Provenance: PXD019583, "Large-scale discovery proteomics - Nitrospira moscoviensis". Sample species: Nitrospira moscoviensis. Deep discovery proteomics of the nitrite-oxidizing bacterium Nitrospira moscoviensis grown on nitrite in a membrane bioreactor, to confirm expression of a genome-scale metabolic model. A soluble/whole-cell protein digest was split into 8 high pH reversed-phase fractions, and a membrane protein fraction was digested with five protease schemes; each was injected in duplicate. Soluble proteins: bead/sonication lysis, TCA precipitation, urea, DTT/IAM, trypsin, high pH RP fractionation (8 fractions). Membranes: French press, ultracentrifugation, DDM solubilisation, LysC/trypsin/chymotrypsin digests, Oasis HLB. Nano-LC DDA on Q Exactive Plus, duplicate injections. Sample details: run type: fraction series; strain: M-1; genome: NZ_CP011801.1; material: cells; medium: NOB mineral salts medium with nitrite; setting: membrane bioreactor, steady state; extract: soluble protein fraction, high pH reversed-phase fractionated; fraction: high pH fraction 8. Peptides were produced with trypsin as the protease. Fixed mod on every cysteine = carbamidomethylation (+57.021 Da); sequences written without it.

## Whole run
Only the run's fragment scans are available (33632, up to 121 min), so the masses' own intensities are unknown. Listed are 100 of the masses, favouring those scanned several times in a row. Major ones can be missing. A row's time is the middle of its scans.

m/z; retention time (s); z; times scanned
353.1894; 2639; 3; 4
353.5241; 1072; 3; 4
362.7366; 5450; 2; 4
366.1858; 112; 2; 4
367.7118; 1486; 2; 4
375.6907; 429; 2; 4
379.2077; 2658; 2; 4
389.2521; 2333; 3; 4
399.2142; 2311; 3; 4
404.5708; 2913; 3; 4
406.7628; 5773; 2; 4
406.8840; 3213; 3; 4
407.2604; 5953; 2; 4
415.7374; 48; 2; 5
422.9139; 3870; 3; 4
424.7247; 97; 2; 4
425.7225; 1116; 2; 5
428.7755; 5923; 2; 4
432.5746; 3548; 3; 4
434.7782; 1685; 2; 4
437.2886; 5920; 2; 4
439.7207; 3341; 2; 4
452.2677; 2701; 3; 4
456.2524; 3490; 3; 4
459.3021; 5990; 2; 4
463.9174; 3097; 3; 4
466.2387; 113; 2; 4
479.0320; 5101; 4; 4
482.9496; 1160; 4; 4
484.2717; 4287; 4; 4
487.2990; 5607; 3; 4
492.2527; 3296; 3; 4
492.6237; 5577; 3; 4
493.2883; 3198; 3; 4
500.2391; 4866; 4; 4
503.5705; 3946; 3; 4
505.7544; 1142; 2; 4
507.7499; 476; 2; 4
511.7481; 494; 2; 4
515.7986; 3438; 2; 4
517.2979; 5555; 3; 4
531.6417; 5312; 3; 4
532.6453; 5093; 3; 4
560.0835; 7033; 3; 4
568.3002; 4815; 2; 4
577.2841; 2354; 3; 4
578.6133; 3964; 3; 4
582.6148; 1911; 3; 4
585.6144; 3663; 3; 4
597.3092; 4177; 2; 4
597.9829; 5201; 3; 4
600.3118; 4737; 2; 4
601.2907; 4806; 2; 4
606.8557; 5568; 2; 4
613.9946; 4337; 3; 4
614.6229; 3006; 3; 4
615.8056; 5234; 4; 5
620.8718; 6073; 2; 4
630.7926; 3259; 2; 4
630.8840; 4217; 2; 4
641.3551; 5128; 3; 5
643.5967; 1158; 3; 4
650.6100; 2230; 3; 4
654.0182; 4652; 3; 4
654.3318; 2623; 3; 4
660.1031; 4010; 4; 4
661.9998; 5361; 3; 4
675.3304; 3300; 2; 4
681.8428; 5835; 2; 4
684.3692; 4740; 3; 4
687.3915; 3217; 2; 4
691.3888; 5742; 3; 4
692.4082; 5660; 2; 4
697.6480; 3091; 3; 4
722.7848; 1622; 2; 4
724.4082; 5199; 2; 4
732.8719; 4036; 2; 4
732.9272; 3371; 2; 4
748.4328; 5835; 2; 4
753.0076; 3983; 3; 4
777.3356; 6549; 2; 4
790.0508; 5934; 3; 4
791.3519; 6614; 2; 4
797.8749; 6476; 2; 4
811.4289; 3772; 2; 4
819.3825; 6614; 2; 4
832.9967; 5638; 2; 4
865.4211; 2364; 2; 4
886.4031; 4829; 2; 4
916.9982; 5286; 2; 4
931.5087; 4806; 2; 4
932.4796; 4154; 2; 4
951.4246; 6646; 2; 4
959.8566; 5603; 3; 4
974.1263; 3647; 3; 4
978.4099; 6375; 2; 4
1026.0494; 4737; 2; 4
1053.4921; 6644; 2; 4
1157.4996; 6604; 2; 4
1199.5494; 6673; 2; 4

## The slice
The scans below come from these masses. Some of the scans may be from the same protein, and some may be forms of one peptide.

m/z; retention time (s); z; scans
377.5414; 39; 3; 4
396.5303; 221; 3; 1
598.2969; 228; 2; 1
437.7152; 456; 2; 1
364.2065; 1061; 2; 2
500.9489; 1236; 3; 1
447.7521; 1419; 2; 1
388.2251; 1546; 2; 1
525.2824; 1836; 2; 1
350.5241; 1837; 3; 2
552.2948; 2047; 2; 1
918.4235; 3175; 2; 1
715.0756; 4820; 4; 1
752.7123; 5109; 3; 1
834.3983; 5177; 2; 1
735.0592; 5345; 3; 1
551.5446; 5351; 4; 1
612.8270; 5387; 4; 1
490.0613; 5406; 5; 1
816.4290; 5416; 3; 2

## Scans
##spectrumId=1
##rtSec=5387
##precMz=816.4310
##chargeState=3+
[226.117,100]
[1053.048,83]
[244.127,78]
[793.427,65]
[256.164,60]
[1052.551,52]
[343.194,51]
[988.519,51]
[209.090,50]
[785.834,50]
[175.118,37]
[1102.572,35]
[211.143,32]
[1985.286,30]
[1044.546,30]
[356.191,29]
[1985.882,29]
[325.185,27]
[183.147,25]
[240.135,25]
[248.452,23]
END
Rank 1: DKVGALYDLLRPFASHGLNMTK via the M+1 peak
How sure: 0.35
Next best: DKVGALYDLLRPFASHGLN[Deamidated]MTK (0.20)
Source protein: Bifunctional chorismate mutase/prephenate dehydratase (pheA, A0A0K2G777), if the peptide is right
Fragment annotation, assuming the first:
226.117: b2-H2O
1053.048: y19^2+ 13C
244.127: b2
1052.551: y19^2+
343.194: b3
988.519: y17^2+
325.185: b3-H2O

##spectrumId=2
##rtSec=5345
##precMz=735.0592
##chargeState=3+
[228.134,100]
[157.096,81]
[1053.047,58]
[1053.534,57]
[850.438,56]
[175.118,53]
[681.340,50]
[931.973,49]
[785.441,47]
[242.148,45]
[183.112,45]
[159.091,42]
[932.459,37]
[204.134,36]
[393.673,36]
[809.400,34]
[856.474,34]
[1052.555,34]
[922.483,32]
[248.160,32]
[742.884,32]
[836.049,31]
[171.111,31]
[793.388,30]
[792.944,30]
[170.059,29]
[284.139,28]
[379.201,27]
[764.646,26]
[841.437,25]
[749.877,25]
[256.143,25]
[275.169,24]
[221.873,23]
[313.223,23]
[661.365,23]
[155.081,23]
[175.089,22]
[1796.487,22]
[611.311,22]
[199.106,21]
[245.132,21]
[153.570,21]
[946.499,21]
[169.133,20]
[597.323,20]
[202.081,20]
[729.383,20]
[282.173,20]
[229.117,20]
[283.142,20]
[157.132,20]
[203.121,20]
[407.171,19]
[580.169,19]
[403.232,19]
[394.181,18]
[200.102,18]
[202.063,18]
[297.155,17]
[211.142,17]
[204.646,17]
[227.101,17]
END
Rank 1: VGALYDLLRPFASHGLNMTK
How sure: 0.90
Source protein: Bifunctional chorismate mutase/prephenate dehydratase (pheA, A0A0K2G777)
Fragment annotation:
228.134: b3
157.096: b2
1053.047: y19^2+ 13C
850.438: y15^2+
931.973: y16^2+
242.148: int(GAL)
1052.555: y19^2+
248.160: y2
792.944: y14^2+
379.201: y3
841.437: y15-H2O^2+
729.383: precursor-NH3^3+

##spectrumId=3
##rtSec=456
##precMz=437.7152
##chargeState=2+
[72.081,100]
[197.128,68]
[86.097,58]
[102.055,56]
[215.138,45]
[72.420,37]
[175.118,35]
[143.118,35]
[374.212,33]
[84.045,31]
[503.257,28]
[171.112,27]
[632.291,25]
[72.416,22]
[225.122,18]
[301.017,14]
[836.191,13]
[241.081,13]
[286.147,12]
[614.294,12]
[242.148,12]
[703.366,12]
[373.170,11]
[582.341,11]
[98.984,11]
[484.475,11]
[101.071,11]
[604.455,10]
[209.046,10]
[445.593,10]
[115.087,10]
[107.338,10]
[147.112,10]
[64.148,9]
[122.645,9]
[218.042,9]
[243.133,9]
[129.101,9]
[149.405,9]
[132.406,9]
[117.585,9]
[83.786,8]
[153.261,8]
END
Rank 1: ELEEAQR
How sure: 0.98
Source protein: Putative dihem cytochrome c (NITMOv2_0741, A0A0K2G990)
Fragment annotation:
86.097: imm(L/I)
102.055: a1
215.138: a2
175.118: y1
374.212: y3
84.045: imm(E-H2O)
503.257: y4
632.291: y5
225.122: b2-H2O
286.147: y2-NH3
614.294: y5-H2O
101.071: imm(Q)
243.133: b2

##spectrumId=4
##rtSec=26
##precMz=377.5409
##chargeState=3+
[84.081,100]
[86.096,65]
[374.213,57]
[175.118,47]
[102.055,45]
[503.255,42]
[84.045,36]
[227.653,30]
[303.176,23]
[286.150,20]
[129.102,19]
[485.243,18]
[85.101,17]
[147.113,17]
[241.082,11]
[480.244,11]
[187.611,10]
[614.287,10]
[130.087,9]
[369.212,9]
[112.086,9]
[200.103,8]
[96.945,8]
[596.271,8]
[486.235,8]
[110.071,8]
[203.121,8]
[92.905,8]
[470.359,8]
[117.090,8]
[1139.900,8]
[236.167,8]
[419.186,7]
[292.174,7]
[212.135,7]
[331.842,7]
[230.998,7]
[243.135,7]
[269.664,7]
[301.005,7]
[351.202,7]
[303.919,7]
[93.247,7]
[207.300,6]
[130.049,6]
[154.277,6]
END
Compared with scan 3, this peptide measures about 256.19 Da heavier. Shared peaks include scan 3's y1, y3 and y4.
Rank 1: KKELEEAQR
How sure: 0.99
Source protein: Putative dihem cytochrome c (NITMOv2_0741, A0A0K2G990)
Fragment annotation:
84.081: imm(K-NH3)
86.096: imm(L/I)
374.213: y3
175.118: y1
102.055: imm(E)
503.255: y4
84.045: imm(E-H2O)
303.176: y2
286.150: y2-NH3
129.102: b2^2+
485.243: y4-H2O
187.611: y3^2+
614.287: y5-H2O
369.212: b3-NH3
112.086: imm(R-NH3)
200.103: int(AQ)

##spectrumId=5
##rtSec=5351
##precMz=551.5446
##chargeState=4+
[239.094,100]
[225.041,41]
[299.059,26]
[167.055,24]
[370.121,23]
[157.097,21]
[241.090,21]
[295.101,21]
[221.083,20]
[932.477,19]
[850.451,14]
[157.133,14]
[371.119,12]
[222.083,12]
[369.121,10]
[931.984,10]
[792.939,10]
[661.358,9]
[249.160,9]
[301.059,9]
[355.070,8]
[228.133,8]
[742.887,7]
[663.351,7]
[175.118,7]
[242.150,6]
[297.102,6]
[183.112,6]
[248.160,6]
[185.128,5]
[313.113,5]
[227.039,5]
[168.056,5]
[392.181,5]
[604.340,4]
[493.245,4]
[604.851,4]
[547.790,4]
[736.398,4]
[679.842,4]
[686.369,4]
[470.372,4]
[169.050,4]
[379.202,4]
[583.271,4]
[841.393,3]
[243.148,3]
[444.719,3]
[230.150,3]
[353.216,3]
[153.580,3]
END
The same neutral mass as scan 2, in a different charge state and at about the same time. The peaks in common include scan 2's b2, b3, y2, y3, y14^2+, y15^2+ and y16^2+.
Rank 1: VGALYDLLRPFASHGLNMTK
How sure: 0.99
Source protein: Bifunctional chorismate mutase/prephenate dehydratase (pheA, A0A0K2G777)
Fragment annotation:
157.097: b2
850.451: y15^2+
931.984: y16^2+
792.939: y14^2+
228.133: b3
663.351: y6
248.160: y2
493.245: y4
736.398: y13^2+
379.202: y3
230.150: y2-H2O

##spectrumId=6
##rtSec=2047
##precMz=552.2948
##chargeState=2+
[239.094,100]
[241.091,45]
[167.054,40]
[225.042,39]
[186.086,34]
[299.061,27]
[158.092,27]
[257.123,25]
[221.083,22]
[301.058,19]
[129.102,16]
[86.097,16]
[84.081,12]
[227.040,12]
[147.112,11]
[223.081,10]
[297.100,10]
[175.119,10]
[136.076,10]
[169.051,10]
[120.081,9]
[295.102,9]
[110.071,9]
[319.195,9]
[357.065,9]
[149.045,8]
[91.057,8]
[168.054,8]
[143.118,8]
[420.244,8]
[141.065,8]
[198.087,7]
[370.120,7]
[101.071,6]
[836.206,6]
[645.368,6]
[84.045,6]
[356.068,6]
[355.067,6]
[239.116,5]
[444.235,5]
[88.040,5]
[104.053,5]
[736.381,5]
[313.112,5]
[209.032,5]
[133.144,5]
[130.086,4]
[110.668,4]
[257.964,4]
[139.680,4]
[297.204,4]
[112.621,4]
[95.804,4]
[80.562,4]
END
Rank 1: NAAVAAWTTAK
How sure: 0.99
Source protein: corrinoid adenosyltransferase (NITMOv2_1603, A0A0K2GBQ9)
Fragment annotation:
186.086: b2
158.092: a2
257.123: b3
129.102: y1-H2O
84.081: imm(K-NH3)
147.112: y1
319.195: y3
420.244: y4
130.086: y1-NH3

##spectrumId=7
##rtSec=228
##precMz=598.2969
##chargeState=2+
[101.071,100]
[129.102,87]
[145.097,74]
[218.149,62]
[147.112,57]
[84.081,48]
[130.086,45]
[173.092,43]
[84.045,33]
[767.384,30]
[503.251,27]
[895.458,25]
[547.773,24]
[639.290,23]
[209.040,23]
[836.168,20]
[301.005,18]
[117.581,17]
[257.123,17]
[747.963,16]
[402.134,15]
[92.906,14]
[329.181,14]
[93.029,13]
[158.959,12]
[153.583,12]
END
Rank 1: TAQQKYEEAK
How sure: 0.99
Source protein: Putative dihem cytochrome c (NITMOv2_0741, A0A0K2G990)
Fragment annotation:
101.071: imm(Q)
129.102: y1-H2O
145.097: a2
218.149: y2
147.112: y1
84.081: imm(K-NH3)
130.086: y1-NH3
173.092: b2
84.045: imm(E-H2O)
767.384: y6
503.251: y8-H2O^2+
895.458: y7
547.773: y9^2+
639.290: y5
257.123: int(QQ)
329.181: y3-H2O

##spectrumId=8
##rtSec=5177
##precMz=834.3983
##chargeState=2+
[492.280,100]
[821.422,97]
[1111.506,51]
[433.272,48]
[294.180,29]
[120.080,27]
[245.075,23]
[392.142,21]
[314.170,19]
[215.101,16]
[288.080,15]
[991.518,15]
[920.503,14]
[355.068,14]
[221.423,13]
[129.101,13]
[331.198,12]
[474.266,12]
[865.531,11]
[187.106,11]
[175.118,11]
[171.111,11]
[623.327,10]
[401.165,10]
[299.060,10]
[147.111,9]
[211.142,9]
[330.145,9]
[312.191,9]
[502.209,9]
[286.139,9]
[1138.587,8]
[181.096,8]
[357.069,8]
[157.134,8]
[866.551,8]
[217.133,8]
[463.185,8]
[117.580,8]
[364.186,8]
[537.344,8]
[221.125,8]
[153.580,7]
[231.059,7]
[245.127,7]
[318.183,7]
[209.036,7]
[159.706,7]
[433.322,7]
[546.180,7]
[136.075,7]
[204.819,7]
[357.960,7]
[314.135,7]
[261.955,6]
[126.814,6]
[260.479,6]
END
Rank 1: IGDDEFAVPTMPTFK
How sure: 0.99
Source protein: Putative dihem cytochrome c (NITMOv2_0741, A0A0K2G990)
Fragment annotation:
492.280: y4
821.422: y7
294.180: y2
120.080: imm(F)
245.075: int(DE)
392.142: int(DEF)
288.080: int(GDD)
991.518: y9
920.503: y8
129.101: y1-H2O
474.266: y4-H2O
171.111: b2
623.327: y5
401.165: b4
147.111: y1
330.145: int(PTM)
286.139: b3
1138.587: y10
231.059: int(DD)
318.183: int(FAV)

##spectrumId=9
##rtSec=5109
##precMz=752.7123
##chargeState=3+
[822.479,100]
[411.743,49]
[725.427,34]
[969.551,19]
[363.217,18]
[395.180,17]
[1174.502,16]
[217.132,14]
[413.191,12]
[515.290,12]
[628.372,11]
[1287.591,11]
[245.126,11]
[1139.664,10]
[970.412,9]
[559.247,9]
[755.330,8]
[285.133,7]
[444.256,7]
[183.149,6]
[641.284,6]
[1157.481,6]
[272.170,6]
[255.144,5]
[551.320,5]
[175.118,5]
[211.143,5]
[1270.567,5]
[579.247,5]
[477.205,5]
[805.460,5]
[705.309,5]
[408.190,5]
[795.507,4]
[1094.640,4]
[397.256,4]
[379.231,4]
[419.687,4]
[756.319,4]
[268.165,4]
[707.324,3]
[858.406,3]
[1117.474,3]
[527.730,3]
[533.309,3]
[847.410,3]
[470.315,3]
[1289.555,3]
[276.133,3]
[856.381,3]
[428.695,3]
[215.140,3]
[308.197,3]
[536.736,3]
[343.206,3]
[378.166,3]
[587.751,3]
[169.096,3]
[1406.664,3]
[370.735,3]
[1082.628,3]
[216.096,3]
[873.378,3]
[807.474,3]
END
Rank 1: HFQPMNTNFGLFPPLATAPR
How sure: 0.99
Source protein: Methylenetetrahydrofolate--tRNA-(uracil-5-)-methyltransferase TrmFO (trmFO, A0A0K2G6Q1)
Fragment annotation:
822.479: y8
411.743: y8^2+
725.427: y7
969.551: y9
363.217: y7^2+
395.180: b3-H2O
1174.502: b10
217.132: int(FP-CO)
413.191: b3
515.290: y5
628.372: y6
1287.591: b11
245.126: int(FP)
1139.664: y11
970.412: b8
559.247: b9^2+
755.330: b6
285.133: b2
444.256: y4
183.149: int(PL-CO)
641.284: b5
1157.481: b10-NH3
272.170: y2
255.144: y2-NH3
175.118: y1
211.143: int(PL)
1270.567: b11-NH3
579.247: b10-NH3^2+
477.205: b8-NH3^2+
805.460: y8-NH3
379.231: int(PPLA)
419.687: b7-H2O^2+
1117.474: b9
533.309: y10-NH3^2+
276.133: int(FQ)
856.381: b7
428.695: b7^2+
308.197: int(PPL)
343.206: y3
378.166: b6^2+
587.751: b10^2+
169.096: int(AP)
1082.628: y10
216.096: int(NT)

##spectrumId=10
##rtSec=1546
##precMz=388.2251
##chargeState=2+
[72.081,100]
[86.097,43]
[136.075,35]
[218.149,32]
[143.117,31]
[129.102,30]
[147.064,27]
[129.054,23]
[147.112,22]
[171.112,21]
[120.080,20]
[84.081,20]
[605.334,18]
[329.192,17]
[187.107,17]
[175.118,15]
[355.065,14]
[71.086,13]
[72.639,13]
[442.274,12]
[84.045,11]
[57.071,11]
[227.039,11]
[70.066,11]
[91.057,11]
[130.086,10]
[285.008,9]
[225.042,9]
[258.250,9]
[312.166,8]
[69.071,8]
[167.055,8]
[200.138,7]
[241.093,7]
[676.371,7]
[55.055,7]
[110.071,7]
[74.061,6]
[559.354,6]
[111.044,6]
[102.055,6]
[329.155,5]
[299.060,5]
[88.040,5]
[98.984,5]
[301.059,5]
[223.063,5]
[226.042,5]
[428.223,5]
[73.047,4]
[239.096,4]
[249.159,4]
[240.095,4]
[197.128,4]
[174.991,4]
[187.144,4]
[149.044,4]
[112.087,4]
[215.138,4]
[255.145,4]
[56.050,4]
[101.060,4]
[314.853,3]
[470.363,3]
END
Rank 1: VAYLGPR
How sure: 0.99
Source protein: Bifunctional chorismate mutase/prephenate dehydratase (pheA, A0A0K2G777)
Fragment annotation:
72.081: imm(V)
86.097: imm(L/I)
136.075: imm(Y)
143.117: a2
171.112: b2
605.334: y5
329.192: y3
175.118: y1
442.274: y4
70.066: imm(P)
312.166: y3-NH3
676.371: y6
112.087: imm(R-NH3)
255.145: y2-NH3

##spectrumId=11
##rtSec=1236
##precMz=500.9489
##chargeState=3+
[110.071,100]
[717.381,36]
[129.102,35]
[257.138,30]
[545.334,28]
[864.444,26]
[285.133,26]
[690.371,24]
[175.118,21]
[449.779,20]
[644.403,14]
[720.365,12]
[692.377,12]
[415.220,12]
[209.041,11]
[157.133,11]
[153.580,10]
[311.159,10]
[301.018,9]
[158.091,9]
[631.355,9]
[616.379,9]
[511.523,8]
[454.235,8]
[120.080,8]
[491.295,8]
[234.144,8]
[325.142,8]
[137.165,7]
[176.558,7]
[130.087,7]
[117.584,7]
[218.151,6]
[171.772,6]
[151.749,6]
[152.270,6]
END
Rank 1: ERPTHVHVVITGR
How sure: 0.90
Source protein: corrinoid adenosyltransferase (NITMOv2_1603, A0A0K2GBQ9)
Fragment annotation:
110.071: imm(H)
545.334: y5
175.118: y1
644.403: y6
720.365: b6
692.377: a6
311.159: b5^2+
158.091: y1-NH3

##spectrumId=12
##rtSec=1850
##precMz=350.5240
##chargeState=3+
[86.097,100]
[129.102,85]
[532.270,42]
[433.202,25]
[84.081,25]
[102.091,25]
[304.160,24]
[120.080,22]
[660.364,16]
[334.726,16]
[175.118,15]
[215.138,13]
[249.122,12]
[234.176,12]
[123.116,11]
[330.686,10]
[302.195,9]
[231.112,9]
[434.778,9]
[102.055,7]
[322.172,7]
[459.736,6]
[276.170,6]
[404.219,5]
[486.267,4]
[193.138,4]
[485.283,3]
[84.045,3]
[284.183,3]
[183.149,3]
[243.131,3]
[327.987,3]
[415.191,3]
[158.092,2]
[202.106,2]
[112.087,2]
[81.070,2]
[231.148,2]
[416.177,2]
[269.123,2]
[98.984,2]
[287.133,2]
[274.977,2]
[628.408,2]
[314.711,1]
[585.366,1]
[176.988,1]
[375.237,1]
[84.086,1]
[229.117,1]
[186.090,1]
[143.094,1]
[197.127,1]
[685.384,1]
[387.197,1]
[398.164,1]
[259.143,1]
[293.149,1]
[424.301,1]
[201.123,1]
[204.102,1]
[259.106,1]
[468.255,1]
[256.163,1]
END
Rank 1: LEFKVEER
How sure: 0.99
Source protein: Putative dihem cytochrome c (NITMOv2_0741, A0A0K2G990)
Fragment annotation:
86.097: imm(L/I)
532.270: y4
433.202: y3
84.081: imm(K-NH3)
304.160: y2
120.080: imm(F)
660.364: y5
175.118: y1
215.138: a2
330.686: y5^2+
102.055: imm(E)
322.172: y5-NH3^2+
459.736: y7-H2O^2+
276.170: int(FK)
404.219: y6^2+
84.045: imm(E-H2O)
243.131: b2
415.191: y3-H2O
158.092: y1-NH3
112.087: imm(R-NH3)
416.177: y3-NH3
287.133: y2-NH3
375.237: int(FKV)
229.117: int(VE)
201.123: int(VE-CO)

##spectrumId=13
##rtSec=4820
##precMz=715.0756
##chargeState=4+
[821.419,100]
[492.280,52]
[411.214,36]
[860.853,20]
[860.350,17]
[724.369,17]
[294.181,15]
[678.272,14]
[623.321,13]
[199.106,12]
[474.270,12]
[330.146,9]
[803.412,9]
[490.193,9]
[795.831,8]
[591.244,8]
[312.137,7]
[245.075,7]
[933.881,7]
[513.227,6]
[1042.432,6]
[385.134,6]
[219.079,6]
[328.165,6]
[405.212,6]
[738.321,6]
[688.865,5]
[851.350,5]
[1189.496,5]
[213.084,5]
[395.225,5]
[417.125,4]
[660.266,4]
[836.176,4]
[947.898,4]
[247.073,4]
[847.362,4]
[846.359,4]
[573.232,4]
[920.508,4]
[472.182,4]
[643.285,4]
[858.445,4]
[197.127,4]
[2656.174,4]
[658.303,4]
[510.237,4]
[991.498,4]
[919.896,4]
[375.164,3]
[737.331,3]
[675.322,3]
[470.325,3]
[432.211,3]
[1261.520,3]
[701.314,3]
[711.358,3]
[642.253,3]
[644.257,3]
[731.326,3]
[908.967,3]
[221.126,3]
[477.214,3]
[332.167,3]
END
Relative to scan 8, this peptide measures about 1189.49 Da heavier. Shared peaks include that scan's y2, y4, y5 and y7.
Rank 1: DMKDTSPDGDKIGDDEFAVPTMPTFK
How sure: 0.99
Source protein: Putative dihem cytochrome c (NITMOv2_0741, A0A0K2G990)
Fragment annotation:
821.419: y7
492.280: y4
411.214: y7^2+
860.853: b16^2+ 13C
860.350: b16^2+
724.369: y6
294.181: y2
678.272: b6
623.321: y5
199.106: int(PT)
474.270: y4-H2O
330.146: int(PTM)
803.412: y7-H2O
490.193: b4
795.831: b15^2+
591.244: b5
312.137: int(PTM-H2O)
245.075: int(DE)
933.881: b17^2+
513.227: int(PDGDK)
385.134: int(PDGD)
219.079: a2
738.321: b14^2+
851.350: b16-H2O^2+
213.084: int(PD)
395.225: y3
417.125: int(GDDE)
660.266: b6-H2O
247.073: b2
573.232: b5-H2O
472.182: b4-H2O
643.285: b12-H2O^2+
197.127: int(VP)
375.164: b3
432.211: int(KDTS)
477.214: int(MPTF)

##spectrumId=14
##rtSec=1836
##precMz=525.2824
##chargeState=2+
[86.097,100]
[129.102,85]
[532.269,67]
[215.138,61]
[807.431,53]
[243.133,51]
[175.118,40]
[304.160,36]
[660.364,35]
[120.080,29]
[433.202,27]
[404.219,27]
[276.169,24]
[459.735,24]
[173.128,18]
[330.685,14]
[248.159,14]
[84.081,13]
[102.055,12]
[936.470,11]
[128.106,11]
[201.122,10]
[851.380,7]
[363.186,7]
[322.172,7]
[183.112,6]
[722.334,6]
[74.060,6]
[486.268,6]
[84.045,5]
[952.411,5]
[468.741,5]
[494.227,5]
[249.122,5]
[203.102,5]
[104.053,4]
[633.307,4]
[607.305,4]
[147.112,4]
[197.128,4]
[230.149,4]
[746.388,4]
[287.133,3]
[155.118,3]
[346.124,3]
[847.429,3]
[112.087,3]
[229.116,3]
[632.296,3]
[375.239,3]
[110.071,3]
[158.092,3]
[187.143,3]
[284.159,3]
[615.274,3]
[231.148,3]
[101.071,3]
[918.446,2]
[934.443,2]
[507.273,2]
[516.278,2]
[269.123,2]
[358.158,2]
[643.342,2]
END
The same neutral mass as scan 12, in a different charge state and at about the same time. Recurring here: that scan's b2, y1, y2, y3, y4, y5, y5^2+ and y6^2+.
Rank 1: LEFKVEER
How sure: 0.99
Source protein: Putative dihem cytochrome c (NITMOv2_0741, A0A0K2G990)
Fragment annotation:
86.097: imm(L/I)
532.269: y4
215.138: a2
807.431: y6
243.133: b2
175.118: y1
304.160: y2
660.364: y5
120.080: imm(F)
433.202: y3
404.219: y6^2+
276.169: int(FK)
459.735: y7-H2O^2+
330.685: y5^2+
84.081: imm(K-NH3)
102.055: imm(E)
936.470: y7
322.172: y5-NH3^2+
84.045: imm(E-H2O)
468.741: y7^2+
287.133: y2-NH3
112.087: imm(R-NH3)
229.116: int(VE)
375.239: int(FKV)
158.092: y1-NH3
516.278: precursor-H2O^2+
358.158: int(VEE)
643.342: y5-NH3
Looks chimeric with: VTEDLMDTK, 2+, precursor 526.25. Ions: y1 147.112, b2 201.122, y2 248.159, y3 363.186, y4 494.227, y5 607.305, y6 722.334, y7 851.380

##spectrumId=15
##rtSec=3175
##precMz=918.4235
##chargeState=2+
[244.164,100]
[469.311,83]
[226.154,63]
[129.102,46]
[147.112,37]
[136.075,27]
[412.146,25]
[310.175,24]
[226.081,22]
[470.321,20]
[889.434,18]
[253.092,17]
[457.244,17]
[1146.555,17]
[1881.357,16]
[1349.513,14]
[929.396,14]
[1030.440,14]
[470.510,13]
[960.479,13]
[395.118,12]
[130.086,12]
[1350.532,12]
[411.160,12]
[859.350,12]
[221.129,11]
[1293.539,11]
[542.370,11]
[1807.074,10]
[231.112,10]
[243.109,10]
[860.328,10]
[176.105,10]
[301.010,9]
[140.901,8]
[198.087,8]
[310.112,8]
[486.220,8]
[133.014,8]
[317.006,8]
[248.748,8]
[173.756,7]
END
Rank 1: QNEGFNWASMSDPKPK
How sure: 0.90
Source protein: Putative dihem cytochrome c (NITMOv2_0741, A0A0K2G990)
Fragment annotation:
244.164: y2
469.311: y4
226.154: y2-H2O
129.102: y1-H2O
147.112: y1
412.146: b4-NH3
226.081: b2-NH3
889.434: y8
1146.555: y10
1349.513: b12-H2O
960.479: y9
130.086: y1-NH3
411.160: b4-H2O
243.109: b2

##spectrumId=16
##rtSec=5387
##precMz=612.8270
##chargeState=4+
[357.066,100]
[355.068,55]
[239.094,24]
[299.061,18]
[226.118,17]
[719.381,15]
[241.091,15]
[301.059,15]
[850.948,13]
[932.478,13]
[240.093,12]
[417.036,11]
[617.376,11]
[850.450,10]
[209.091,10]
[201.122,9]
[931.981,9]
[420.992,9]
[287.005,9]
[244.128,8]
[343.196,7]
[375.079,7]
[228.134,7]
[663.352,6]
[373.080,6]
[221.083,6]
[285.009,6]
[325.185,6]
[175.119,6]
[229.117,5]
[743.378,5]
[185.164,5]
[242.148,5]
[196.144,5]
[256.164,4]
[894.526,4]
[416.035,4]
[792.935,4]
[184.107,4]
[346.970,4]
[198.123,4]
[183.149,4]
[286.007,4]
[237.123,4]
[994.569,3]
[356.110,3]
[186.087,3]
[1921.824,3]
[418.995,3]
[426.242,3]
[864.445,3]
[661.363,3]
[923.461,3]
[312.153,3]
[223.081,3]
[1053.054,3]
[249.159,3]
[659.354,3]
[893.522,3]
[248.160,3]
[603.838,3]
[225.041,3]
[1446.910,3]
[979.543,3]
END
Rank 1: DKVGALYDLLRPFASHGLNMTK via the M+2 peak
How sure: 0.90
Source protein: Bifunctional chorismate mutase/prephenate dehydratase (pheA, A0A0K2G777)
Fragment annotation:
226.118: b2-H2O
850.948: y15^2+ 13C
932.478: y16^2+ 13C
850.450: y15^2+
931.981: y16^2+
244.128: b2
343.196: b3
663.352: y6
325.185: b3-H2O
792.935: y14^2+
923.461: y16-NH3^2+
659.354: y17^3+
248.160: y2

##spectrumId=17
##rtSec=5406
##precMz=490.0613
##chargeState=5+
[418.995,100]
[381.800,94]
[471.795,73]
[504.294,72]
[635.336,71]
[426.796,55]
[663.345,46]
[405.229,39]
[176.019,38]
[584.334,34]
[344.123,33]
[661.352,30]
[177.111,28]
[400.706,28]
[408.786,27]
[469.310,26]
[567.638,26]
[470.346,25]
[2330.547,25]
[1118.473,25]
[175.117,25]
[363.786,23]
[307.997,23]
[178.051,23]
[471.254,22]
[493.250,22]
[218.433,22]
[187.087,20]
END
Rank 1: DKVGALYDLLRPFASHGLNMTK
How sure: 0.60
Source protein: Bifunctional chorismate mutase/prephenate dehydratase (pheA, A0A0K2G777), if the peptide is right
Fragment annotation:
663.345: y6
584.334: b6
400.706: y7^2+
471.254: b5

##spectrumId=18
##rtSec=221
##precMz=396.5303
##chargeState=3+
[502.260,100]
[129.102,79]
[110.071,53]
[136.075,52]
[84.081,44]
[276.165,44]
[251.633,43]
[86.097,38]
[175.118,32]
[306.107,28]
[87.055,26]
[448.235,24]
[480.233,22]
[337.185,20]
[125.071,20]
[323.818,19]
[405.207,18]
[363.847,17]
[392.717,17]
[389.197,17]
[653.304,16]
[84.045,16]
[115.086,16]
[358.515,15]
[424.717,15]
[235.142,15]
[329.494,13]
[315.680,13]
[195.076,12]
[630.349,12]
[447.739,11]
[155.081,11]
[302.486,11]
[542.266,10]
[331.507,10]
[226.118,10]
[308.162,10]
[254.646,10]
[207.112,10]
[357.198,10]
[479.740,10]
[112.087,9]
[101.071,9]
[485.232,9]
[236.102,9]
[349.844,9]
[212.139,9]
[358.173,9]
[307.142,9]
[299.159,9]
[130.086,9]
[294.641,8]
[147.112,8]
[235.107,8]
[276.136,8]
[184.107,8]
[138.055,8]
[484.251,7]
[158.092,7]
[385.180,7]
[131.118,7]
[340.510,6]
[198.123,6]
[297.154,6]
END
Rank 1: NPQAM[Oxidation]KPETR
How sure: 0.99
Source protein: Putative dihem cytochrome c (NITMOv2_0741, A0A0K2G990)
Fragment annotation:
502.260: y4
84.081: imm(K-NH3)
276.165: y2
251.633: y4^2+
175.118: y1
87.055: a1
480.233: y8-NH3^2+
405.207: y3
392.717: y7-CH4SO^2+
389.197: y6^2+
84.045: imm(E-H2O)
358.515: y9^3+
424.717: y7^2+
315.680: y5^2+
195.076: b2-NH3
630.349: y5
357.198: y6-CH4SO^2+
479.740: y8-H2O^2+
112.087: imm(R-NH3)
101.071: imm(Q)
485.232: y4-NH3
184.107: a2
484.251: y4-H2O
158.092: y1-NH3
297.154: int(PQA)

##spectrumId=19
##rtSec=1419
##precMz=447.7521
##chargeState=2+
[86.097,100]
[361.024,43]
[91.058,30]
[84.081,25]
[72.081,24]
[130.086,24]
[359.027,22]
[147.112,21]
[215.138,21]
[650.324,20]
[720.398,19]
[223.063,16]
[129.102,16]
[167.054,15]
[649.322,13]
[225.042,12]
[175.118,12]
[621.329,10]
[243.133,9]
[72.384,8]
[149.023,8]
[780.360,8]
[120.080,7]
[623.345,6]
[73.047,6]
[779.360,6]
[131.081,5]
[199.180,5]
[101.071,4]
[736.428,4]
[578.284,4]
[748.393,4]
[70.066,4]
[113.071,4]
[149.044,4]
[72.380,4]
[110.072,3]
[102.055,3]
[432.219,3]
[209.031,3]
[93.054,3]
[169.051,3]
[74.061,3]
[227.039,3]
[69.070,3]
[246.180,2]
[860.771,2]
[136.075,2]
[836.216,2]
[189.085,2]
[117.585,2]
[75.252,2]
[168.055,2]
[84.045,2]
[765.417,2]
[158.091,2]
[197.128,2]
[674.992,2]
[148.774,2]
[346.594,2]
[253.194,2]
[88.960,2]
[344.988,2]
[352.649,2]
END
Rank 1: TSLM[Oxidation]LSVK
How sure: 0.65
Source protein: Bifunctional chorismate mutase/prephenate dehydratase (pheA, A0A0K2G777), if the peptide is right
Fragment annotation:
86.097: imm(L/I)
84.081: imm(K-NH3)
72.081: imm(V)
130.086: y1-NH3
147.112: y1
215.138: y4-NH3^2+
720.398: a7
129.102: y1-H2O
649.322: b6
621.329: a6
748.393: b7
74.061: a1
246.180: y2
189.085: b2

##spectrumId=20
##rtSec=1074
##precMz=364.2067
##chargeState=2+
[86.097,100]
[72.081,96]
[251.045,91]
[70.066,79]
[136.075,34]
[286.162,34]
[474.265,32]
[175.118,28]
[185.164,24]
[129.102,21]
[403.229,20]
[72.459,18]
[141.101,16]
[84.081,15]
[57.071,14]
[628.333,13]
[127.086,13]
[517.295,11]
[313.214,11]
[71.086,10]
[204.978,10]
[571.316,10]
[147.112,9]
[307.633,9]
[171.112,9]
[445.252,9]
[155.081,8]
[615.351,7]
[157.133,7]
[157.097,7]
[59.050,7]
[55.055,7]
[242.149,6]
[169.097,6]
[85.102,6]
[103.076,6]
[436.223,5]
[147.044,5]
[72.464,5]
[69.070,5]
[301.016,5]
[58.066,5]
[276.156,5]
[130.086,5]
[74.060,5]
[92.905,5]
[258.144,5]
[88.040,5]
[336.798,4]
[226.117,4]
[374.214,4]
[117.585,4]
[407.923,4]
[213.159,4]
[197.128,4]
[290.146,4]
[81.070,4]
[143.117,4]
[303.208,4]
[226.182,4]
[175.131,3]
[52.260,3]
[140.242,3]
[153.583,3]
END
Rank 1: VGPALDR
How sure: 0.99
Source protein: Putative dihem cytochrome c (NITMOv2_0741, A0A0K2G990)
Fragment annotation:
86.097: imm(L/I)
72.081: imm(V)
70.066: imm(P)
286.162: y5^2+
474.265: y4
175.118: y1
129.102: a2
403.229: y3
141.101: int(PA-CO)
628.333: y6
127.086: int(GP-CO)
571.316: y5
155.081: int(GP)
157.097: b2
169.097: int(PA)
88.040: imm(D)
226.117: int(GPA)
290.146: y2

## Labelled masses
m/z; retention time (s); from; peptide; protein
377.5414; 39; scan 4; KKELEEAQR; Putative dihem cytochrome c (A0A0K2G990)
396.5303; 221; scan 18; NPQAM[Oxidation]KPETR; Putative dihem cytochrome c (A0A0K2G990)
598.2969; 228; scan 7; TAQQKYEEAK; Putative dihem cytochrome c (A0A0K2G990)
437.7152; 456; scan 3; ELEEAQR; Putative dihem cytochrome c (A0A0K2G990)
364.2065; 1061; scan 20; VGPALDR; Putative dihem cytochrome c (A0A0K2G990)
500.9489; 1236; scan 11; ERPTHVHVVITGR; corrinoid adenosyltransferase (A0A0K2GBQ9)
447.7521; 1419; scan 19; TSLM[Oxidation]LSVK (uncertain); pheA, if the peptide is right
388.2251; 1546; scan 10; VAYLGPR; pheA
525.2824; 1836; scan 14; LEFKVEER; Putative dihem cytochrome c (A0A0K2G990)
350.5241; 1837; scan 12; LEFKVEER; Putative dihem cytochrome c (A0A0K2G990)
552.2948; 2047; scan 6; NAAVAAWTTAK; corrinoid adenosyltransferase (A0A0K2GBQ9)
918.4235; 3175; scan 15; QNEGFNWASMSDPKPK; Putative dihem cytochrome c (A0A0K2G990)
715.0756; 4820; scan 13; DMKDTSPDGDKIGDDEFAVPTMPTFK; Putative dihem cytochrome c (A0A0K2G990)
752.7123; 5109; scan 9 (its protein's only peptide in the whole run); HFQPMNTNFGLFPPLATAPR; trmFO (rests on one peptide)
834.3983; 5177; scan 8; IGDDEFAVPTMPTFK; Putative dihem cytochrome c (A0A0K2G990)
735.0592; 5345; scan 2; VGALYDLLRPFASHGLNMTK; pheA
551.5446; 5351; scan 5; VGALYDLLRPFASHGLNMTK; pheA
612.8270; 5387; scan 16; DKVGALYDLLRPFASHGLNMTK via the M+2 peak; pheA
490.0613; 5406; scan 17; DKVGALYDLLRPFASHGLNMTK (uncertain); pheA, if the peptide is right
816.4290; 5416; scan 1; DKVGALYDLLRPFASHGLNMTK via the M+1 peak (only a guess); pheA, if the peptide is right

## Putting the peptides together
- Scans 2, 5, 10 and 16: 3 peptides of Bifunctional chorismate mutase/prephenate dehydratase (pheA, A0A0K2G777). These scans cover residues 92-98 and 285-306 of its 358 residues. Scans 1, 17 and 19 may belong here too.
- Scans 3, 4, 7, 8, 12, 13, 14, 15, 18 and 20: 9 peptides of Putative dihem cytochrome c (NITMOv2_0741, A0A0K2G990). These scans cover residues 52-67, 90-115, 138-164, 266-272 and 288-297 of its 333 residues.
- Scans 6 and 11: 2 peptides of corrinoid adenosyltransferase (NITMOv2_1603, A0A0K2GBQ9). These scans cover residues 340-350 and 386-398 of its 433 residues.